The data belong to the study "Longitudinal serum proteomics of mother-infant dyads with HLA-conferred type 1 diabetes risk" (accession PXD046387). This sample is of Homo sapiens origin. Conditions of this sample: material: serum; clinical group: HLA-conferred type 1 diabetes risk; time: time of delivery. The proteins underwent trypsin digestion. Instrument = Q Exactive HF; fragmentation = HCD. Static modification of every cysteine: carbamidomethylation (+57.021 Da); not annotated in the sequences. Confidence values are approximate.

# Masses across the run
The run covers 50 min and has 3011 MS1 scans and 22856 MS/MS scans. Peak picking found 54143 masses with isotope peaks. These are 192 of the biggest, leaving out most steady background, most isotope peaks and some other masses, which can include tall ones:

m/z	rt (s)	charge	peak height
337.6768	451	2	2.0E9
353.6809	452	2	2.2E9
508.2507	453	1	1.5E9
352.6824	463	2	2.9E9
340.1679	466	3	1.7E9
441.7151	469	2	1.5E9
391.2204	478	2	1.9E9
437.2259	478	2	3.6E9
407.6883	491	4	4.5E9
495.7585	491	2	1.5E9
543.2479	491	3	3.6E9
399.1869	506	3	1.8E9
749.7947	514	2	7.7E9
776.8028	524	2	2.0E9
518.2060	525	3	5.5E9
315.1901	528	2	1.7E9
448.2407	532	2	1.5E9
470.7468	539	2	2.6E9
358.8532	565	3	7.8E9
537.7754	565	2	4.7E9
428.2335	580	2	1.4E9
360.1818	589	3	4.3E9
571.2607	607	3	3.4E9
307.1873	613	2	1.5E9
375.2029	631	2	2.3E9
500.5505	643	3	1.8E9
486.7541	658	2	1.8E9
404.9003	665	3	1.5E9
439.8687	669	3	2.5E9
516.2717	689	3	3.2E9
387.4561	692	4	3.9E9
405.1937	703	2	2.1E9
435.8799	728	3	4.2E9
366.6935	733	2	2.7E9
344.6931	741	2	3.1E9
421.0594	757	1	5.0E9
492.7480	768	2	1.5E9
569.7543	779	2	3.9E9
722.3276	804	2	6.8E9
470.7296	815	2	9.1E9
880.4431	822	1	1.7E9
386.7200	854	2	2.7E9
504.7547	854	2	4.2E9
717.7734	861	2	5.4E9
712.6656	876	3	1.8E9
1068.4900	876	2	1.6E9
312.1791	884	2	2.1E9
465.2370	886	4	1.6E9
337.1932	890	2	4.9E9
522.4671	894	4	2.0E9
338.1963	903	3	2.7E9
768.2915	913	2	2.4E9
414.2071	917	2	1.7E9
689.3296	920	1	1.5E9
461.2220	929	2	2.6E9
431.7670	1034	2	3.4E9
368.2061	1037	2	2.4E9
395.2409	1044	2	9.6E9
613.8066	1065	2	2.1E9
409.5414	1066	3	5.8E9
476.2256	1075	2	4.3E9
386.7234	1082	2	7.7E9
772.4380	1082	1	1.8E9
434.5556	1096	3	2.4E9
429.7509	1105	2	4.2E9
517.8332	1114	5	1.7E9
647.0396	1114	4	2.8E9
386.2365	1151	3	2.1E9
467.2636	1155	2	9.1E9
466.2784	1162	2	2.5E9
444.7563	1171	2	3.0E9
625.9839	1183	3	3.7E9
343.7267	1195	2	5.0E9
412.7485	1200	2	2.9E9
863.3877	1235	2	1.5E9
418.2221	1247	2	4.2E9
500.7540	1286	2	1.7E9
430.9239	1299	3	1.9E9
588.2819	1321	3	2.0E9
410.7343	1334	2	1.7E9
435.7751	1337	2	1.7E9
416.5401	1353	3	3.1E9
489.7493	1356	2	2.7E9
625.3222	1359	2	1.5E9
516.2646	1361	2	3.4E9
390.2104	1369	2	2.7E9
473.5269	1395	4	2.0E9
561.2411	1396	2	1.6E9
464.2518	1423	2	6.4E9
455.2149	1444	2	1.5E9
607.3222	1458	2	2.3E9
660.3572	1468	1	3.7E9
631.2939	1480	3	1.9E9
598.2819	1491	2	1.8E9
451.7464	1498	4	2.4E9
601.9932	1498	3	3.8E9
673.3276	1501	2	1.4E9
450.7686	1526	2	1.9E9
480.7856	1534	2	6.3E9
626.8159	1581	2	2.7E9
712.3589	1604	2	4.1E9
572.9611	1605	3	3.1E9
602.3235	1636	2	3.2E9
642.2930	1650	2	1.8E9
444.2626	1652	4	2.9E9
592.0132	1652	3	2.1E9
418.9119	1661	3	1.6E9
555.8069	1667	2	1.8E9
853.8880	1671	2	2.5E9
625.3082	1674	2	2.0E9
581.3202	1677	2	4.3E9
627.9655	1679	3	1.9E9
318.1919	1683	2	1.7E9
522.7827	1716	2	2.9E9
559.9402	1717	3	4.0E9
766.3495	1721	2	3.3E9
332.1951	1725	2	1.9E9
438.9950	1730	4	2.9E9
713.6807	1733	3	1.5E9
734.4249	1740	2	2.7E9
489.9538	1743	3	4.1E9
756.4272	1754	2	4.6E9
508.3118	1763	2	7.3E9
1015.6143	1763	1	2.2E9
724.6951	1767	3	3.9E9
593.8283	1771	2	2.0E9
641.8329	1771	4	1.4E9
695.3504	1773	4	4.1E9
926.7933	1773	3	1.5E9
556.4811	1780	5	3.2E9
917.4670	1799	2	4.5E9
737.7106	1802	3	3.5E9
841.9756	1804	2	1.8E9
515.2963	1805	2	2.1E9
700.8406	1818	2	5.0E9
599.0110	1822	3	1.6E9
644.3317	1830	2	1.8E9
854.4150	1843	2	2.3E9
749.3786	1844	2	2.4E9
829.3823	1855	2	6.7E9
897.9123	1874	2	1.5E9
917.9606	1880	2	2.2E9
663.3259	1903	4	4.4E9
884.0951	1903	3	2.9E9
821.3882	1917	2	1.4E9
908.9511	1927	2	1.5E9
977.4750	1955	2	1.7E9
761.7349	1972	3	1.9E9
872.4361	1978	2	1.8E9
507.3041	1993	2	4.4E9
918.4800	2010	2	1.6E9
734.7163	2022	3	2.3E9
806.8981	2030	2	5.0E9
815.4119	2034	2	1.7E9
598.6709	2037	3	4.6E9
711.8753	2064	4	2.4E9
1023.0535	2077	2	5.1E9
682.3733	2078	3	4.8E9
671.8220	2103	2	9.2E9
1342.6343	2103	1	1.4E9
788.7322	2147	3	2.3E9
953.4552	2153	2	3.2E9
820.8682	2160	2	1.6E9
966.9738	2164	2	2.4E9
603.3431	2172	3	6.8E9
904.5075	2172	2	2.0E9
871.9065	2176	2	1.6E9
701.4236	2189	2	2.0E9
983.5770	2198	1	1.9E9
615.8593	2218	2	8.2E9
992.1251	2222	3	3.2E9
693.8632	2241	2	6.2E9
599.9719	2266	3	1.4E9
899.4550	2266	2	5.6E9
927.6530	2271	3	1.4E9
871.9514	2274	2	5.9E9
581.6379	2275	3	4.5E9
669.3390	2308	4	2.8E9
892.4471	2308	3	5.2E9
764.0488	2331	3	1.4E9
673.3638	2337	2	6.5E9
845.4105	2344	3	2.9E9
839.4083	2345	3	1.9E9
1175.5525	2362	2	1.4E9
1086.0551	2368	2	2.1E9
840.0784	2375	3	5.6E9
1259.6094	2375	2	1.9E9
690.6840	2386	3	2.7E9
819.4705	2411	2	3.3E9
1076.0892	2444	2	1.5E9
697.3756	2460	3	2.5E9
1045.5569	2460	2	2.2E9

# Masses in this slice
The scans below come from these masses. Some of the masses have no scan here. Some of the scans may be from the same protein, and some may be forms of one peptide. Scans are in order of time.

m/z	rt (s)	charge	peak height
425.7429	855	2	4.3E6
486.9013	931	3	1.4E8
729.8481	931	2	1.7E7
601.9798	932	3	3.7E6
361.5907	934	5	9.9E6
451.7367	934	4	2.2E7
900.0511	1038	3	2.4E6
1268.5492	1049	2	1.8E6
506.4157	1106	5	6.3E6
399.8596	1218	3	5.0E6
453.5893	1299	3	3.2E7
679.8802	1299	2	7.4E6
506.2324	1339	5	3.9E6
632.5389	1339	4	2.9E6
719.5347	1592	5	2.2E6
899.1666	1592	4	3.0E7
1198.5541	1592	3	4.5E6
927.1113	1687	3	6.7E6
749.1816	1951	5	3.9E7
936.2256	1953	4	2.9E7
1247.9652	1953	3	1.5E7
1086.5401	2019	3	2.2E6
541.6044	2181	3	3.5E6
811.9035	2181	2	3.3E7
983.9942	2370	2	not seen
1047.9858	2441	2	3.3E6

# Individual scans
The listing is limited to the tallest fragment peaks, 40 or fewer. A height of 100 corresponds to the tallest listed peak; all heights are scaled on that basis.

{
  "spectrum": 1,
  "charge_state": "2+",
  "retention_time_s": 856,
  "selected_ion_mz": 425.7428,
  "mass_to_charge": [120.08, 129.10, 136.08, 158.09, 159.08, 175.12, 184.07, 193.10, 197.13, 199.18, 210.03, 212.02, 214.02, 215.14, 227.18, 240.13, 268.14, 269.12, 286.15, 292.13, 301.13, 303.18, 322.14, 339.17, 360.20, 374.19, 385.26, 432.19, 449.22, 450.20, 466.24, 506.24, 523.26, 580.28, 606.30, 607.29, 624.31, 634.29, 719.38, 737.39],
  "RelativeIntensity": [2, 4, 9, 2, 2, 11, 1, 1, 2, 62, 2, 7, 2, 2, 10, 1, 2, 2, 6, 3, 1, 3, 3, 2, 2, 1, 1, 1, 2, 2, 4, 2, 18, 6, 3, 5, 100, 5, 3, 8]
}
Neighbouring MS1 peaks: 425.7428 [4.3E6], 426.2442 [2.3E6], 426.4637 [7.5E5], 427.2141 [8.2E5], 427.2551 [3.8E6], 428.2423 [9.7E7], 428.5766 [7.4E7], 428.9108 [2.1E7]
Fragment ions: 624.31 (y(5)); 199.18 (a(2)); 523.26 (y(4)); 175.12 (y(1)); 227.18 (b(2)); 136.08 (Y immonium); 737.39 (y(6)); 286.15 (y(2)-NH3); 607.29 (y(5)-NH3); 466.24 (y(3)); 719.38 (y(6)-H2O); 292.13 (internal-YQ); 303.18 (y(2)); 322.14 (internal-TGY); 606.30 (y(5)-H2O); 197.13 (internal-IT-H2O); 158.09 (y(1)-NH3); 360.20 (y(6)-H2O++); 215.14 (internal-IT); 449.22 (y(3)-NH3); 159.08 (internal-TG); 506.24 (y(4)-NH3)
Likeliest peptide: LITGYQR (almost certain)

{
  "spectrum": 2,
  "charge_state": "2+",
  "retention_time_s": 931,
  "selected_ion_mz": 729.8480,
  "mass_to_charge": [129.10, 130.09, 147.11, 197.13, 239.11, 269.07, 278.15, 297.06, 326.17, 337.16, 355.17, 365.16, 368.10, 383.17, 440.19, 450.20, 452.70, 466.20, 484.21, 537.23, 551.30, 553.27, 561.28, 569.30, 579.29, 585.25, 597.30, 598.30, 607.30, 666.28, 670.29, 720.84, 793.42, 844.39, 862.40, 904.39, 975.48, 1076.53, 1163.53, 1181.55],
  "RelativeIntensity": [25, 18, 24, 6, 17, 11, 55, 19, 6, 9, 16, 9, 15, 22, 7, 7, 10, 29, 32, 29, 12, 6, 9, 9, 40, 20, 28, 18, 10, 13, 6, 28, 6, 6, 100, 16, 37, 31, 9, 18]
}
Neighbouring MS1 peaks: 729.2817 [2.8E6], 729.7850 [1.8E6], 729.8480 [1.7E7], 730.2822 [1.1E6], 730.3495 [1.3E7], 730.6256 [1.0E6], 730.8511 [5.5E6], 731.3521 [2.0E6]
Fragment ions: 862.40 (y(8)); 278.15 (y(2)); 579.29 (b(6)-H2O); 975.48 (y(9)); 484.21 (b(5)); 1076.53 (y(10)); 537.23 (y(5)); 466.20 (b(5)-H2O); 597.30 (b(6)); 720.84 (p-H2O++); 129.10 (y(1)-H2O); 147.11 (y(1)); 383.17 (b(4)); 585.25 (internal-PVESGD); 598.30 (y(11)-H2O++); 1181.55 (b(12)); 130.09 (y(1)-NH3); 239.11 (internal-TH); 355.17 (a(4)); 666.28 (y(6)); 607.30 (y(11)++); 569.30 (a(6)); 365.16 (b(4)-H2O); 1163.53 (b(12)-H2O); 450.20 (y(4)); 326.17 (internal-PVE); 197.13 (internal-PV); 844.39 (y(8)-H2O); 793.42 (b(8))
Likeliest peptide: SGTHTLPVESGDMK (almost certain)

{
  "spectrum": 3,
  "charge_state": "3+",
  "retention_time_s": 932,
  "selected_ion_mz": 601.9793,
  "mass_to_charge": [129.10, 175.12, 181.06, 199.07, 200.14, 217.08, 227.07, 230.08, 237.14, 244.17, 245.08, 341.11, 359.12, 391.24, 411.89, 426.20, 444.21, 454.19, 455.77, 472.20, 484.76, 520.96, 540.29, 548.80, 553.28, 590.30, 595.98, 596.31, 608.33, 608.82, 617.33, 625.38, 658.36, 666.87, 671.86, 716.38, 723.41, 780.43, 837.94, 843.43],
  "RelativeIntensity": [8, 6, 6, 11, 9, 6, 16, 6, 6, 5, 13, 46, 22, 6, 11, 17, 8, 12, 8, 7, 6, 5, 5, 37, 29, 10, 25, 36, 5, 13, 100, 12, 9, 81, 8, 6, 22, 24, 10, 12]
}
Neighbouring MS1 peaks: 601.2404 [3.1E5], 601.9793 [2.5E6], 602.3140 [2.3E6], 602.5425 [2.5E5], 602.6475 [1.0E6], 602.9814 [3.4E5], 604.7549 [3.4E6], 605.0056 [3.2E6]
Fragment ions: 617.33 (y(9)++); 666.87 (y(10)++); 341.11 (b(3)-H2O); 548.80 (y(8)++); 596.31 (p-NH3+++); 595.98 (p-H2O+++); 780.43 (y(12)++); 723.41 (y(11)++); 359.12 (b(3)); 227.07 (b(2)-H2O); 245.08 (b(2)); 608.82 (y(9)-NH3++); 625.38 (y(5)); 454.19 (b(4)-H2O); 837.94 (y(13)++); 658.36 (y(10)-NH3++); 129.10 (y(1)-H2O); 455.77 (y(7)++); 444.21 (a(4)); 472.20 (b(4)); 217.08 (a(2)); 230.08 (internal-DN); 391.24 (y(6)++); 237.14 (internal-VH); 608.33 (y(9)-H2O++); 244.17 (y(2)); 540.29 (y(8)-NH3++)
Likeliest peptide: EDNLVHWERPQRPK (almost certain)

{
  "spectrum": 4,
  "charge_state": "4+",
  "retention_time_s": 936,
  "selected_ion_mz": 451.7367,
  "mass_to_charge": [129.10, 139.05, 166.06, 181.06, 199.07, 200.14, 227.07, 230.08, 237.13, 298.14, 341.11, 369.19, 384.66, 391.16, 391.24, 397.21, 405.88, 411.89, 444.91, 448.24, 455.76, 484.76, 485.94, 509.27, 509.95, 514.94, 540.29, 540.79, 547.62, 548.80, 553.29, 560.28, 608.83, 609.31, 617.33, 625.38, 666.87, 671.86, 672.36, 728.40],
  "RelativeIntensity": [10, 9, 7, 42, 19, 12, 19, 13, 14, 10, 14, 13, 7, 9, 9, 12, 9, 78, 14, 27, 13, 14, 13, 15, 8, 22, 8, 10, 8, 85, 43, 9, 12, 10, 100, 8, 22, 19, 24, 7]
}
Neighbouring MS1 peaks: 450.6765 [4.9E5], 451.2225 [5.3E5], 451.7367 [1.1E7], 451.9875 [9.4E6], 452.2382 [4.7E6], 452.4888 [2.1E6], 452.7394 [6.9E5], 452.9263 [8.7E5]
The same neutral mass as scan 3, at another charge and at about the same time. Recurring here: scan 3's y(5), y(6)++, y(7)++, y(8)++, y(9)++ and y(10)++.
Fragment ions: 617.33 (y(9)++); 548.80 (y(8)++); 411.89 (y(9)+++); 666.87 (y(10)++); 227.07 (b(2)-H2O); 341.11 (b(3)-H2O); 237.13 (internal-VH); 444.91 (y(10)+++); 230.08 (internal-DN); 455.76 (y(7)++); 608.83 (y(9)-NH3++); 540.79 (y(8)-NH3++ 13C); 129.10 (y(1)-H2O); 391.24 (y(6)++); 625.38 (y(5)); 540.29 (y(8)-NH3++)
Likeliest peptide: EDNLVHWERPQRPK (almost certain)

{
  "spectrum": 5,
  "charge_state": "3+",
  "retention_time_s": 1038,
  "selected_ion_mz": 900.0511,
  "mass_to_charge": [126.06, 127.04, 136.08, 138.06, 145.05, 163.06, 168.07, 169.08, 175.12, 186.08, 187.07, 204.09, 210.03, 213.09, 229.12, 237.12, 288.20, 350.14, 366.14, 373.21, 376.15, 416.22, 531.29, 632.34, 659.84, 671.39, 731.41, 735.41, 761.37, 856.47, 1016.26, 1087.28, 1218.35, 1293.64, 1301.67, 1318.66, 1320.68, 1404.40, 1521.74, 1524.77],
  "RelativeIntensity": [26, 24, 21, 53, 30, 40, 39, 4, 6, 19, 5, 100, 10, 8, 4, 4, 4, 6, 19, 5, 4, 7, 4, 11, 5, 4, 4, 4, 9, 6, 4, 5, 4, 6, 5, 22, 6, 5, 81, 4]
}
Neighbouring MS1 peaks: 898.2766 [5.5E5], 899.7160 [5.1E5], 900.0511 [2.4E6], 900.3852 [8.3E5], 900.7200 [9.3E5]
Fragment ions: 204.09 (HexNAc oxonium); 1521.74 (Y1); 138.06 (HexNAc fragment oxonium); 168.07 (HexNAc-2H2O oxonium); 1318.66 (Y0); 186.08 (HexNAc-H2O oxonium); 366.14 (HexHexNAc oxonium); 632.34 (y(5)); 761.37 (Y1++); 175.12 (y(1)); 659.84 (Y0++); 229.12 (b(2)); 531.29 (y(4)); 731.41 (y(6)); 288.20 (y(2))
Likeliest peptide: IDSTGN(HexNAc2Hex6)VTNELR isolated at M+1 (highly likely)

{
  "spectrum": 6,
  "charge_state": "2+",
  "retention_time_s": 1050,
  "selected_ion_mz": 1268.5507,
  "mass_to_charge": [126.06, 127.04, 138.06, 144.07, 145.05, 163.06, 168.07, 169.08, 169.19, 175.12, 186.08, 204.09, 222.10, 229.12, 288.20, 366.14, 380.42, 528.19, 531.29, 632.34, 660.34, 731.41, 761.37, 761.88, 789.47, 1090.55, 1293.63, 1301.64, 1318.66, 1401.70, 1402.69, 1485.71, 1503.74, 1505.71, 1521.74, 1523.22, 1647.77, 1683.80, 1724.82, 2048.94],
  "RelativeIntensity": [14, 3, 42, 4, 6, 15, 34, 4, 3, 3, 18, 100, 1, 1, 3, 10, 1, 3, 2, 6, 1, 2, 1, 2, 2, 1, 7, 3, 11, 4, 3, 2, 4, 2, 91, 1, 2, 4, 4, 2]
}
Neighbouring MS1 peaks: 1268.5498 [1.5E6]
Fragment ions: 204.09 (HexNAc oxonium); 1521.74 (Y1); 138.06 (HexNAc fragment oxonium); 168.07 (HexNAc-2H2O oxonium); 186.08 (HexNAc-H2O oxonium); 1318.66 (Y0); 366.14 (HexHexNAc oxonium); 632.34 (y(5)); 1724.82 (Y2); 144.07 (HexNAc fragment oxonium); 528.19 (Hex2HexNAc oxonium); 288.20 (y(2)); 175.12 (y(1)); 731.41 (y(6)); 761.88 (Y1++ 13C); 531.29 (y(4)); 2048.94 (Y4); 1090.55 (y(10)); 761.37 (Y1++); 229.12 (b(2))
Likeliest peptide: IDSTGN(HexNAc2Hex5)VTNELR isolated at M+1 (highly likely)

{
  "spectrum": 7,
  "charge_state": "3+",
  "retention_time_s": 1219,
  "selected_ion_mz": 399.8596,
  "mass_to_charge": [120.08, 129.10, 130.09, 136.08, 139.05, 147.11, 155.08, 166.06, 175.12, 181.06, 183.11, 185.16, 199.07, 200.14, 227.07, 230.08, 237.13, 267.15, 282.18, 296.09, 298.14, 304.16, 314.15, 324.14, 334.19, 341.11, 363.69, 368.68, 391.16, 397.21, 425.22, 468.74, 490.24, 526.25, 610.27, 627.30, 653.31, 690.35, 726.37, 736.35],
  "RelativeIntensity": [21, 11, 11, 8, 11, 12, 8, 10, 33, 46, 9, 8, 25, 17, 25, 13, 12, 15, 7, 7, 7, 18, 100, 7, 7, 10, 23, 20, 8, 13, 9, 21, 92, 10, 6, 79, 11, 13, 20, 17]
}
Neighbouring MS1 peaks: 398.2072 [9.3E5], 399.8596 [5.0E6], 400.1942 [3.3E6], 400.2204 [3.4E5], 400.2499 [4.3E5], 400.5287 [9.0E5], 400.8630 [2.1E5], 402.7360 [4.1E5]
Fragment ions: 314.15 (y(4)++); 490.24 (y(3)); 627.30 (y(4)); 175.12 (y(1)); 227.07 (b(2)-H2O); 363.69 (y(5)++); 468.74 (y(7)-NH3++); 726.37 (y(5)); 304.16 (y(2)); 230.08 (internal-DN); 237.13 (internal-VH); 341.11 (b(3)-H2O); 526.25 (y(8)-NH3++); 324.14 (internal-HW); 610.27 (y(4)-NH3)
Likeliest peptide: EDNLVHWER (almost certain)

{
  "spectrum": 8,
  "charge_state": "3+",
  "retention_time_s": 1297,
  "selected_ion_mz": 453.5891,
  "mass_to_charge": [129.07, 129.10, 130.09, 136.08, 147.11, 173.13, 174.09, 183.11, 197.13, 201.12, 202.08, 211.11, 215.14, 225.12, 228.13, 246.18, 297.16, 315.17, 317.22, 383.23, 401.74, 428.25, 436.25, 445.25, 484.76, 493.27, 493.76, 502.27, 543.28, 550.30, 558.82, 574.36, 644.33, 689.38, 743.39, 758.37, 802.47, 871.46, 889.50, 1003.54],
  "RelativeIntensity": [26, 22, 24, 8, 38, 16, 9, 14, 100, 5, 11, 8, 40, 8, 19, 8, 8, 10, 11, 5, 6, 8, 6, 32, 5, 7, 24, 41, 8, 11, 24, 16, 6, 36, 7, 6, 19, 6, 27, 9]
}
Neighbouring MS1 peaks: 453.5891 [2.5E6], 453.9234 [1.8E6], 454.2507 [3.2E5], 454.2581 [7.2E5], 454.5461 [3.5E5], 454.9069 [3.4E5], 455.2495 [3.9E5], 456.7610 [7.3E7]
Fragment ions: 502.27 (y(9)++); 215.14 (a(2)); 147.11 (y(1)); 689.38 (y(6)); 445.25 (y(8)++); 889.50 (y(8)); 493.76 (y(9)-NH3++); 558.82 (y(10)++); 130.09 (y(1)-NH3); 129.10 (y(1)-H2O); 228.13 (internal-LN); 802.47 (y(7)); 574.36 (y(5)); 173.13 (internal-SL-CO); 183.11 (internal-SL-H2O); 202.08 (internal-NS); 317.22 (y(3)); 550.30 (y(10)-NH3++); 315.17 (internal-LNS); 1003.54 (y(9)); 174.09 (internal-NS-CO); 246.18 (y(2)); 225.12 (b(2)-H2O); 428.25 (y(4)-H2O); 297.16 (internal-LNS-H2O); 493.27 (y(9)-H2O++); 401.74 (y(7)++); 436.25 (y(8)-H2O++); 201.12 (internal-SL)
Likeliest peptide: EILNSLDKEAVK (almost certain)

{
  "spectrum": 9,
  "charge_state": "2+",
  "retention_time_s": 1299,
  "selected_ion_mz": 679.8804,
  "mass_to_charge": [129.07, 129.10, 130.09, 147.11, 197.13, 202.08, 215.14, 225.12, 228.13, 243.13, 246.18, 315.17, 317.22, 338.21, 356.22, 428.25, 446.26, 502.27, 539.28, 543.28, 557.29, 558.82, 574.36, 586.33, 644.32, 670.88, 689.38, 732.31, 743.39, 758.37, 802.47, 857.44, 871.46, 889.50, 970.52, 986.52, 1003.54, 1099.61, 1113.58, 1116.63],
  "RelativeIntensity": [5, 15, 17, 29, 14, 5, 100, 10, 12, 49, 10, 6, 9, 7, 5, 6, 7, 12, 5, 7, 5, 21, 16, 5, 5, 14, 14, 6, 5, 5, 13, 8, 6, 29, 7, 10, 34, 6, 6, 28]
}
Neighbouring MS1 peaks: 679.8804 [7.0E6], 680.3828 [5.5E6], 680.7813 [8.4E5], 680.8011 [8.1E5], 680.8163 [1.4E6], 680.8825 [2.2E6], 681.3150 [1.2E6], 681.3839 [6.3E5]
The same neutral mass as scan 8, at another charge and at about the same time. The peaks in common include that scan's y(3), y(5), y(6), y(7), y(8), y(9), y(9)++ and y(10)++.
Fragment ions: 215.14 (a(2)); 243.13 (b(2)); 1003.54 (y(9)); 147.11 (y(1)); 889.50 (y(8)); 1116.63 (y(10)); 558.82 (y(10)++); 130.09 (y(1)-NH3); 574.36 (y(5)); 129.10 (y(1)-H2O); 689.38 (y(6)); 670.88 (p-H2O++); 802.47 (y(7)); 228.13 (internal-LN); 502.27 (y(9)++); 986.52 (y(9)-NH3); 225.12 (b(2)-H2O); 246.18 (y(2)); 317.22 (y(3)); 338.21 (b(3)-H2O); 446.26 (y(4)); 1113.58 (b(10)); 315.17 (internal-LNS); 428.25 (y(4)-H2O); 1099.61 (y(10)-NH3); 539.28 (b(5)-H2O); 356.22 (b(3)); 202.08 (internal-NS); 557.29 (b(5))
Likeliest peptide: EILNSLDKEAVK (almost certain)

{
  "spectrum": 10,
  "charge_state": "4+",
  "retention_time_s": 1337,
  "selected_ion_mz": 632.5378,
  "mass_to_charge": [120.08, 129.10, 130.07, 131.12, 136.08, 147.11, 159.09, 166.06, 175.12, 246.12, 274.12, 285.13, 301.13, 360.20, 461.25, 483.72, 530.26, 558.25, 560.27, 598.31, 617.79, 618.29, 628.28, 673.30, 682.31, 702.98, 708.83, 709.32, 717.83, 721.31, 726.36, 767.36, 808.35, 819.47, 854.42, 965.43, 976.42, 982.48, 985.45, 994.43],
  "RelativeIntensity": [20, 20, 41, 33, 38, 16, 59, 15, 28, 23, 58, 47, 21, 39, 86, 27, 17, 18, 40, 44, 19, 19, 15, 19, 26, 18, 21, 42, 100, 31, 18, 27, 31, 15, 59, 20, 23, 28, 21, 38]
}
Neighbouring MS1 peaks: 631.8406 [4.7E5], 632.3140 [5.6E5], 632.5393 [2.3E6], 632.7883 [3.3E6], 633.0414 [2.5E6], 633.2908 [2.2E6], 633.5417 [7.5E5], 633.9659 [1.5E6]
Fragment ions: 717.83 (y(13)++); 461.25 (y(4)); 159.09 (W immonium); 854.42 (y(8)); 274.12 (b(2)); 285.13 (internal-FH); 598.31 (y(5)); 709.32 (y(13)-NH3++); 560.27 (y(10)++); 360.20 (y(3)); 136.08 (Y immonium); 994.43 (b(7)); 808.35 (b(6)); 721.31 (b(5)); 982.48 (y(9)); 175.12 (y(1)); 767.36 (y(14)++); 682.31 (y(12)++); 976.42 (b(7)-H2O); 246.12 (a(2)); 301.13 (internal-HY); 985.45 (y(17)++); 708.83 (y(13)-H2O++); 965.43 (b(16)++); 120.08 (F immonium); 618.29 (y(11)++ 13C); 673.30 (y(12)-H2O++); 617.79 (y(11)++); 702.98 (y(18)+++); 726.36 (y(6)); 558.25 (b(4)); 530.26 (a(4)); 628.28 (p-NH3++++)
Likeliest peptide: LCFHYSWVAEDHQGAQHTANR (almost certain)

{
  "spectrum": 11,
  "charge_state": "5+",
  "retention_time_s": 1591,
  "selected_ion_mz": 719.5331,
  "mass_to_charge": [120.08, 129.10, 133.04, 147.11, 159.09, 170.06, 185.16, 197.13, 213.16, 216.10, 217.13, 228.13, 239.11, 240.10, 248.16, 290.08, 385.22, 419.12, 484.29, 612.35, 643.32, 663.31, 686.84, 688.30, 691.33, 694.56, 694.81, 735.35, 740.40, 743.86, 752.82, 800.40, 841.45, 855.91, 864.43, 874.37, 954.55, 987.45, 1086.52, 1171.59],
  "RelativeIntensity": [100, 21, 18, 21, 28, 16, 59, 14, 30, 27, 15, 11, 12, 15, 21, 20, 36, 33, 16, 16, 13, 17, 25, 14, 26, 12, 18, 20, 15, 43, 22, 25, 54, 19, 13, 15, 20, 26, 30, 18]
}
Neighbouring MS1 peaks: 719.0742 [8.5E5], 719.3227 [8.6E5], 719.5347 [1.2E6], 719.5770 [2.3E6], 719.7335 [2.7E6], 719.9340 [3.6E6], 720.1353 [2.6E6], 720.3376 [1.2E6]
Fragment ions: 120.08 (F immonium); 185.16 (a(2)); 841.45 (y(7)); 743.86 (y(13)++); 385.22 (y(3)); 419.12 (internal-CEE); 1086.52 (b(9)); 213.16 (b(2)); 216.10 (internal-SQ); 987.45 (b(8)); 800.40 (y(14)++); 686.84 (y(12)++); 752.82 (b(12)++); 129.10 (y(1)-H2O); 248.16 (y(2)); 147.11 (y(1)); 735.35 (y(13)-NH3++); 290.08 (internal-CE); 855.91 (y(15)-NH3++); 1171.59 (y(10)); 133.04 (C(cam) immonium); 484.29 (y(4)); 612.35 (y(5)); 740.40 (y(6)); 688.30 (b(11)++); 643.32 (y(11)++); 864.43 (y(15)++); 239.11 (internal-HT); 228.13 (internal-LN)
Likeliest peptide: VLNCDKQEVCEEFSQQLNSNGCITQQVHTK (almost certain)

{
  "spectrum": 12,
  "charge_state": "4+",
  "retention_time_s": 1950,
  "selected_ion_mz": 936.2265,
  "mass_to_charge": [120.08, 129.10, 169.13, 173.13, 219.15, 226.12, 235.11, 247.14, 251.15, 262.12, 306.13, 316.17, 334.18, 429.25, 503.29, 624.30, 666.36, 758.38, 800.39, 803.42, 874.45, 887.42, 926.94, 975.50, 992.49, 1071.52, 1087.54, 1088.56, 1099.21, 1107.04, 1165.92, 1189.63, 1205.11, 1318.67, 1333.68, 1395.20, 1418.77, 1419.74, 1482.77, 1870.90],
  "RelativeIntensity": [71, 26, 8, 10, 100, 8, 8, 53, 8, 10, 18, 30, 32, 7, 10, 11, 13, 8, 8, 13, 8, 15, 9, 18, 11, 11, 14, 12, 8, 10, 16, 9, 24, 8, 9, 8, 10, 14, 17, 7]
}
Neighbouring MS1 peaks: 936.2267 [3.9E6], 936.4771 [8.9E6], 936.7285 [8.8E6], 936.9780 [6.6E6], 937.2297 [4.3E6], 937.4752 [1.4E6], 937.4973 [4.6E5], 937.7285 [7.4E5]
Fragment ions: 219.15 (a(2)); 120.08 (F immonium); 247.14 (b(2)); 334.18 (b(3)); 316.17 (b(3)-H2O); 1205.11 (y(22)++); 975.50 (y(8)); 1165.92 (y(32)+++); 887.42 (y(15)++); 1419.74 (y(12)); 666.36 (y(5)); 803.42 (y(6)); 624.30 (y(16)+++); 1071.52 (y(19)++); 992.49 (y(17)++); 503.29 (y(4)); 1107.04 (y(20)++); 1189.63 (y(10)); 1333.68 (b(12)); 926.94 (y(16)-H2O++); 235.11 (internal-FS); 1318.67 (y(11)); 874.45 (y(7)); 251.15 (internal-IH); 1099.21 (y(30)+++); 1870.90 (y(16)); 429.25 (b(4)-H2O)
Likeliest peptide: VFSLSGSYIHLEPVAGTLPCGHTETITAHYTLNR (almost certain)

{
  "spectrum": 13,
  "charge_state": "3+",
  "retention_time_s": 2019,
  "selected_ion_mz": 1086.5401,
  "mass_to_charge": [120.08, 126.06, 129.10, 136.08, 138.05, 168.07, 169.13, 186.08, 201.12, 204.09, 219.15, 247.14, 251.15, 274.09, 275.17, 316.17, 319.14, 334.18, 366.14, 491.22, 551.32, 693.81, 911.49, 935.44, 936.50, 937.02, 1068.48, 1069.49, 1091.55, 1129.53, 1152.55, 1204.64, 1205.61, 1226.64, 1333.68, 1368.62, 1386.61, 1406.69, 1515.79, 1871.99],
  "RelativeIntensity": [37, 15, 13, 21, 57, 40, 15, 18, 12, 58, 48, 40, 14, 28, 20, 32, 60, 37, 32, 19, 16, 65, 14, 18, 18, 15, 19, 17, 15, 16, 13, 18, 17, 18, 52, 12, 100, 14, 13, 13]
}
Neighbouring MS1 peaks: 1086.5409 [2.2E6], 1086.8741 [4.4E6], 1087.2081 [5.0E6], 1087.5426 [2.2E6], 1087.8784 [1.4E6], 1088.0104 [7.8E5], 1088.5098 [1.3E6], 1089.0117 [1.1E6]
Against scan 12, this peptide measures about 484.28 Da lighter. Recurring here: scan 12's b(2), b(3) and b(12). Moved by the same mass: scan 12's y(6) to 319.14 (y(2) here), y(8) to 491.22 (y(4) here), y(12) to 935.44 (y(8) here), y(16) to 1386.61 (y(12) here).
Fragment ions: 1386.61 (y(12)); 693.81 (y(12)++); 319.14 (y(2)); 1333.68 (b(12)); 219.15 (a(2)); 247.14 (b(2)); 120.08 (F immonium); 334.18 (b(3)); 316.17 (b(3)-H2O); 136.08 (Y immonium); 491.22 (y(4)); 935.44 (y(8)); 1204.64 (b(11)); 936.50 (b(18)++); 1129.53 (y(10)); 1091.55 (b(10)); 251.15 (internal-IH); 1871.99 (b(18)); 1152.55 (y(21)++); 201.12 (internal-SL)
Likeliest peptide: VFSLSGSYIHLEPVAGTLPCGHTETITAHY (highly likely)

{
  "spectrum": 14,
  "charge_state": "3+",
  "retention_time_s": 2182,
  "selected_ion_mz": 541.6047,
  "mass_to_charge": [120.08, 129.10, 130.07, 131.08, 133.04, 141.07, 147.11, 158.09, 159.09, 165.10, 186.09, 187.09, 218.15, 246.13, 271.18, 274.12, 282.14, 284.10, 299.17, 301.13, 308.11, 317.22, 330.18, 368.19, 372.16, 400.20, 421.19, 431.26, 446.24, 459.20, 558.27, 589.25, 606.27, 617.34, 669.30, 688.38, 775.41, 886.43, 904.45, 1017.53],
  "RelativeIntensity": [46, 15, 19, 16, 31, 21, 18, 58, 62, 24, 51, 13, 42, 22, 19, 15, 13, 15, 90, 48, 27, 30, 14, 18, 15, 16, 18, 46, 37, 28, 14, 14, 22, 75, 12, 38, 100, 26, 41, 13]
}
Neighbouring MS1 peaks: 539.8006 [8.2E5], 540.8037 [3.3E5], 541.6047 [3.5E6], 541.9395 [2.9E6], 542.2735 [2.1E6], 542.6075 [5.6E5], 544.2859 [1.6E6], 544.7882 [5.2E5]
Fragment ions: 775.41 (y(7)); 299.17 (b(3)); 617.34 (y(5)); 159.09 (W immonium); 158.09 (a(2)); 186.09 (b(2)); 301.13 (internal-WN); 120.08 (F immonium); 431.26 (y(4)); 218.15 (y(2)); 904.45 (y(8)); 688.38 (y(6)); 446.24 (b(4)); 133.04 (C(cam) immonium); 317.22 (y(3)); 459.20 (internal-SAWN); 308.11 (internal-FC); 606.27 (b(5)); 246.13 (internal-CL-CO); 271.18 (a(3)); 147.11 (y(1)); 421.19 (internal-LFC); 400.20 (internal-WNV); 274.12 (internal-CL); 129.10 (y(1)-H2O); 589.25 (b(5)-NH3); 1017.53 (y(9)); 282.14 (b(3)-NH3)
Likeliest peptide: NALFCLESAWNVAK (almost certain)

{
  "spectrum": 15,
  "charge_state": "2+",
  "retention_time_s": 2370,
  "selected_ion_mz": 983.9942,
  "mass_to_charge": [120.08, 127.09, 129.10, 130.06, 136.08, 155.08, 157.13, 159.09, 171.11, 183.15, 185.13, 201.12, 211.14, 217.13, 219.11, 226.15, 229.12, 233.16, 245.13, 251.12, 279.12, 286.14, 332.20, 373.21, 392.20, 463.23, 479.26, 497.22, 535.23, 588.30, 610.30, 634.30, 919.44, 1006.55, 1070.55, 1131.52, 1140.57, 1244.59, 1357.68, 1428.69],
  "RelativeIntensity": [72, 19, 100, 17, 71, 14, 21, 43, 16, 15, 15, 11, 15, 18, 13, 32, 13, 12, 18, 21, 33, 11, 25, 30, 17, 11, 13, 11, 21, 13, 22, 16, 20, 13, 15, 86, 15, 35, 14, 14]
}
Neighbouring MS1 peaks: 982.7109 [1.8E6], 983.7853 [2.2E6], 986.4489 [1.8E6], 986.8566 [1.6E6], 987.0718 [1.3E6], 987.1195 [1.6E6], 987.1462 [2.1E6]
Fragment ions: 129.10 (y(1)-H2O); 1131.52 (y(11)); 120.08 (F immonium); 1244.59 (y(12)); 279.12 (b(2)); 332.20 (internal-IFA); 610.30 (b(5)); 535.23 (y(5)); 251.12 (a(2)); 919.44 (y(9)); 392.20 (b(3)); 634.30 (y(6)); 1357.68 (y(13)); 479.26 (internal-FIFA); 286.14 (internal-GEV)
Likeliest peptide: MFIFAILPDGEVVGDSEK (almost certain)

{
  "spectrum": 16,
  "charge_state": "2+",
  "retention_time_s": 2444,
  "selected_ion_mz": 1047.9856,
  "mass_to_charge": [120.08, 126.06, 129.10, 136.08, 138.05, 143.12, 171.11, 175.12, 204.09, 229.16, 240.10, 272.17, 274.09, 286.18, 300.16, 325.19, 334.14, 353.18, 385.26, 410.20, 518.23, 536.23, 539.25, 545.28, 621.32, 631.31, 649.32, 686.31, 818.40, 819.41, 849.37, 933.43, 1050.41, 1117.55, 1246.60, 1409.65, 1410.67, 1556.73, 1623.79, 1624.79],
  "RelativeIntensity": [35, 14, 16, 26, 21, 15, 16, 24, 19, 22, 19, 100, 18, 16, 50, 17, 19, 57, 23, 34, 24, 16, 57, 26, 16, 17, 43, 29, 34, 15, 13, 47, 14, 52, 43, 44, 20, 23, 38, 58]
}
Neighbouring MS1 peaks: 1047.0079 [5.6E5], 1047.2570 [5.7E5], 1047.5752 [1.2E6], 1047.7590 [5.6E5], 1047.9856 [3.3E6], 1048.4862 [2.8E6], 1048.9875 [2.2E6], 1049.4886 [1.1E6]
Fragment ions: 272.17 (y(2)); 353.18 (b(3)); 539.25 (b(5)); 1117.55 (y(9)); 300.16 (internal-LGE); 933.43 (y(7)); 1409.65 (y(11)); 1246.60 (y(10)); 120.08 (F immonium); 818.40 (y(6)); 410.20 (b(4)); 686.31 (b(6)); 136.08 (Y immonium); 545.28 (y(4)); 175.12 (y(1)); 1556.73 (y(12)); 385.26 (y(3)); 240.10 (b(2)); 334.14 (internal-GEF); 325.19 (a(3)); 171.11 (internal-LG); 143.12 (internal-LG-CO); 849.37 (b(7))
Likeliest peptide: (pyro)-EQLGEFYEALDCLCIPR (more likely than not)

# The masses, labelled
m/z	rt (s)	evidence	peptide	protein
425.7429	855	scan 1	LITGYQR	PZP
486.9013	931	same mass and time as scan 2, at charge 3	SGTHTLPVESGDMK	PZP
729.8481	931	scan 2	SGTHTLPVESGDMK	PZP
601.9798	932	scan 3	EDNLVHWERPQRPK	PZP
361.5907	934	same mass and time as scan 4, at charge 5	EDNLVHWERPQRPK	PZP
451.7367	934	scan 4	EDNLVHWERPQRPK	PZP
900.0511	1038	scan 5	IDSTGN(HexNAc2Hex6)VTNELR isolated at M+1	ATRN
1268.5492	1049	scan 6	IDSTGN(HexNAc2Hex5)VTNELR isolated at M+1	ATRN
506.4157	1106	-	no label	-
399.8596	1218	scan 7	EDNLVHWER	PZP
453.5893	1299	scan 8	EILNSLDKEAVK	PZP
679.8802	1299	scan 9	EILNSLDKEAVK	PZP
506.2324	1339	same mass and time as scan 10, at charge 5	LCFHYSWVAEDHQGAQHTANR	PZP
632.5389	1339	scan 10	LCFHYSWVAEDHQGAQHTANR	PZP
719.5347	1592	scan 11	VLNCDKQEVCEEFSQQLNSNGCITQQVHTK	PZP
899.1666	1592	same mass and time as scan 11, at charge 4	VLNCDKQEVCEEFSQQLNSNGCITQQVHTK	PZP
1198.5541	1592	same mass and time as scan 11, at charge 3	VLNCDKQEVCEEFSQQLNSNGCITQQVHTK	PZP
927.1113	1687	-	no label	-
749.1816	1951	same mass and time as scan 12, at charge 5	VFSLSGSYIHLEPVAGTLPCGHTETITAHYTLNR	PZP
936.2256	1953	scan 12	VFSLSGSYIHLEPVAGTLPCGHTETITAHYTLNR	PZP
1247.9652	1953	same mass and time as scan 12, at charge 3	VFSLSGSYIHLEPVAGTLPCGHTETITAHYTLNR	PZP
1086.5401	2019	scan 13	VFSLSGSYIHLEPVAGTLPCGHTETITAHY	PZP
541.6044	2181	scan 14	NALFCLESAWNVAK	PZP
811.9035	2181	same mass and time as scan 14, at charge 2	NALFCLESAWNVAK	PZP
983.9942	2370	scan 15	MFIFAILPDGEVVGDSEK	PZP
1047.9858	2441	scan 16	(pyro)-EQLGEFYEALDCLCIPR (uncertain)	ORM2, if the peptide is right

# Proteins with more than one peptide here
- Scans 1, 2, 3, 4, 7, 8, 9, 10, 11, 12, 13, 14 and 15: 11 peptides of Pregnancy zone protein (PZP, P20742). These scans cover residues 274-303, 426-480, 504-517, 536-553, 1014-1020, 1129-1142 and 1171-1196 of its 1482 residues.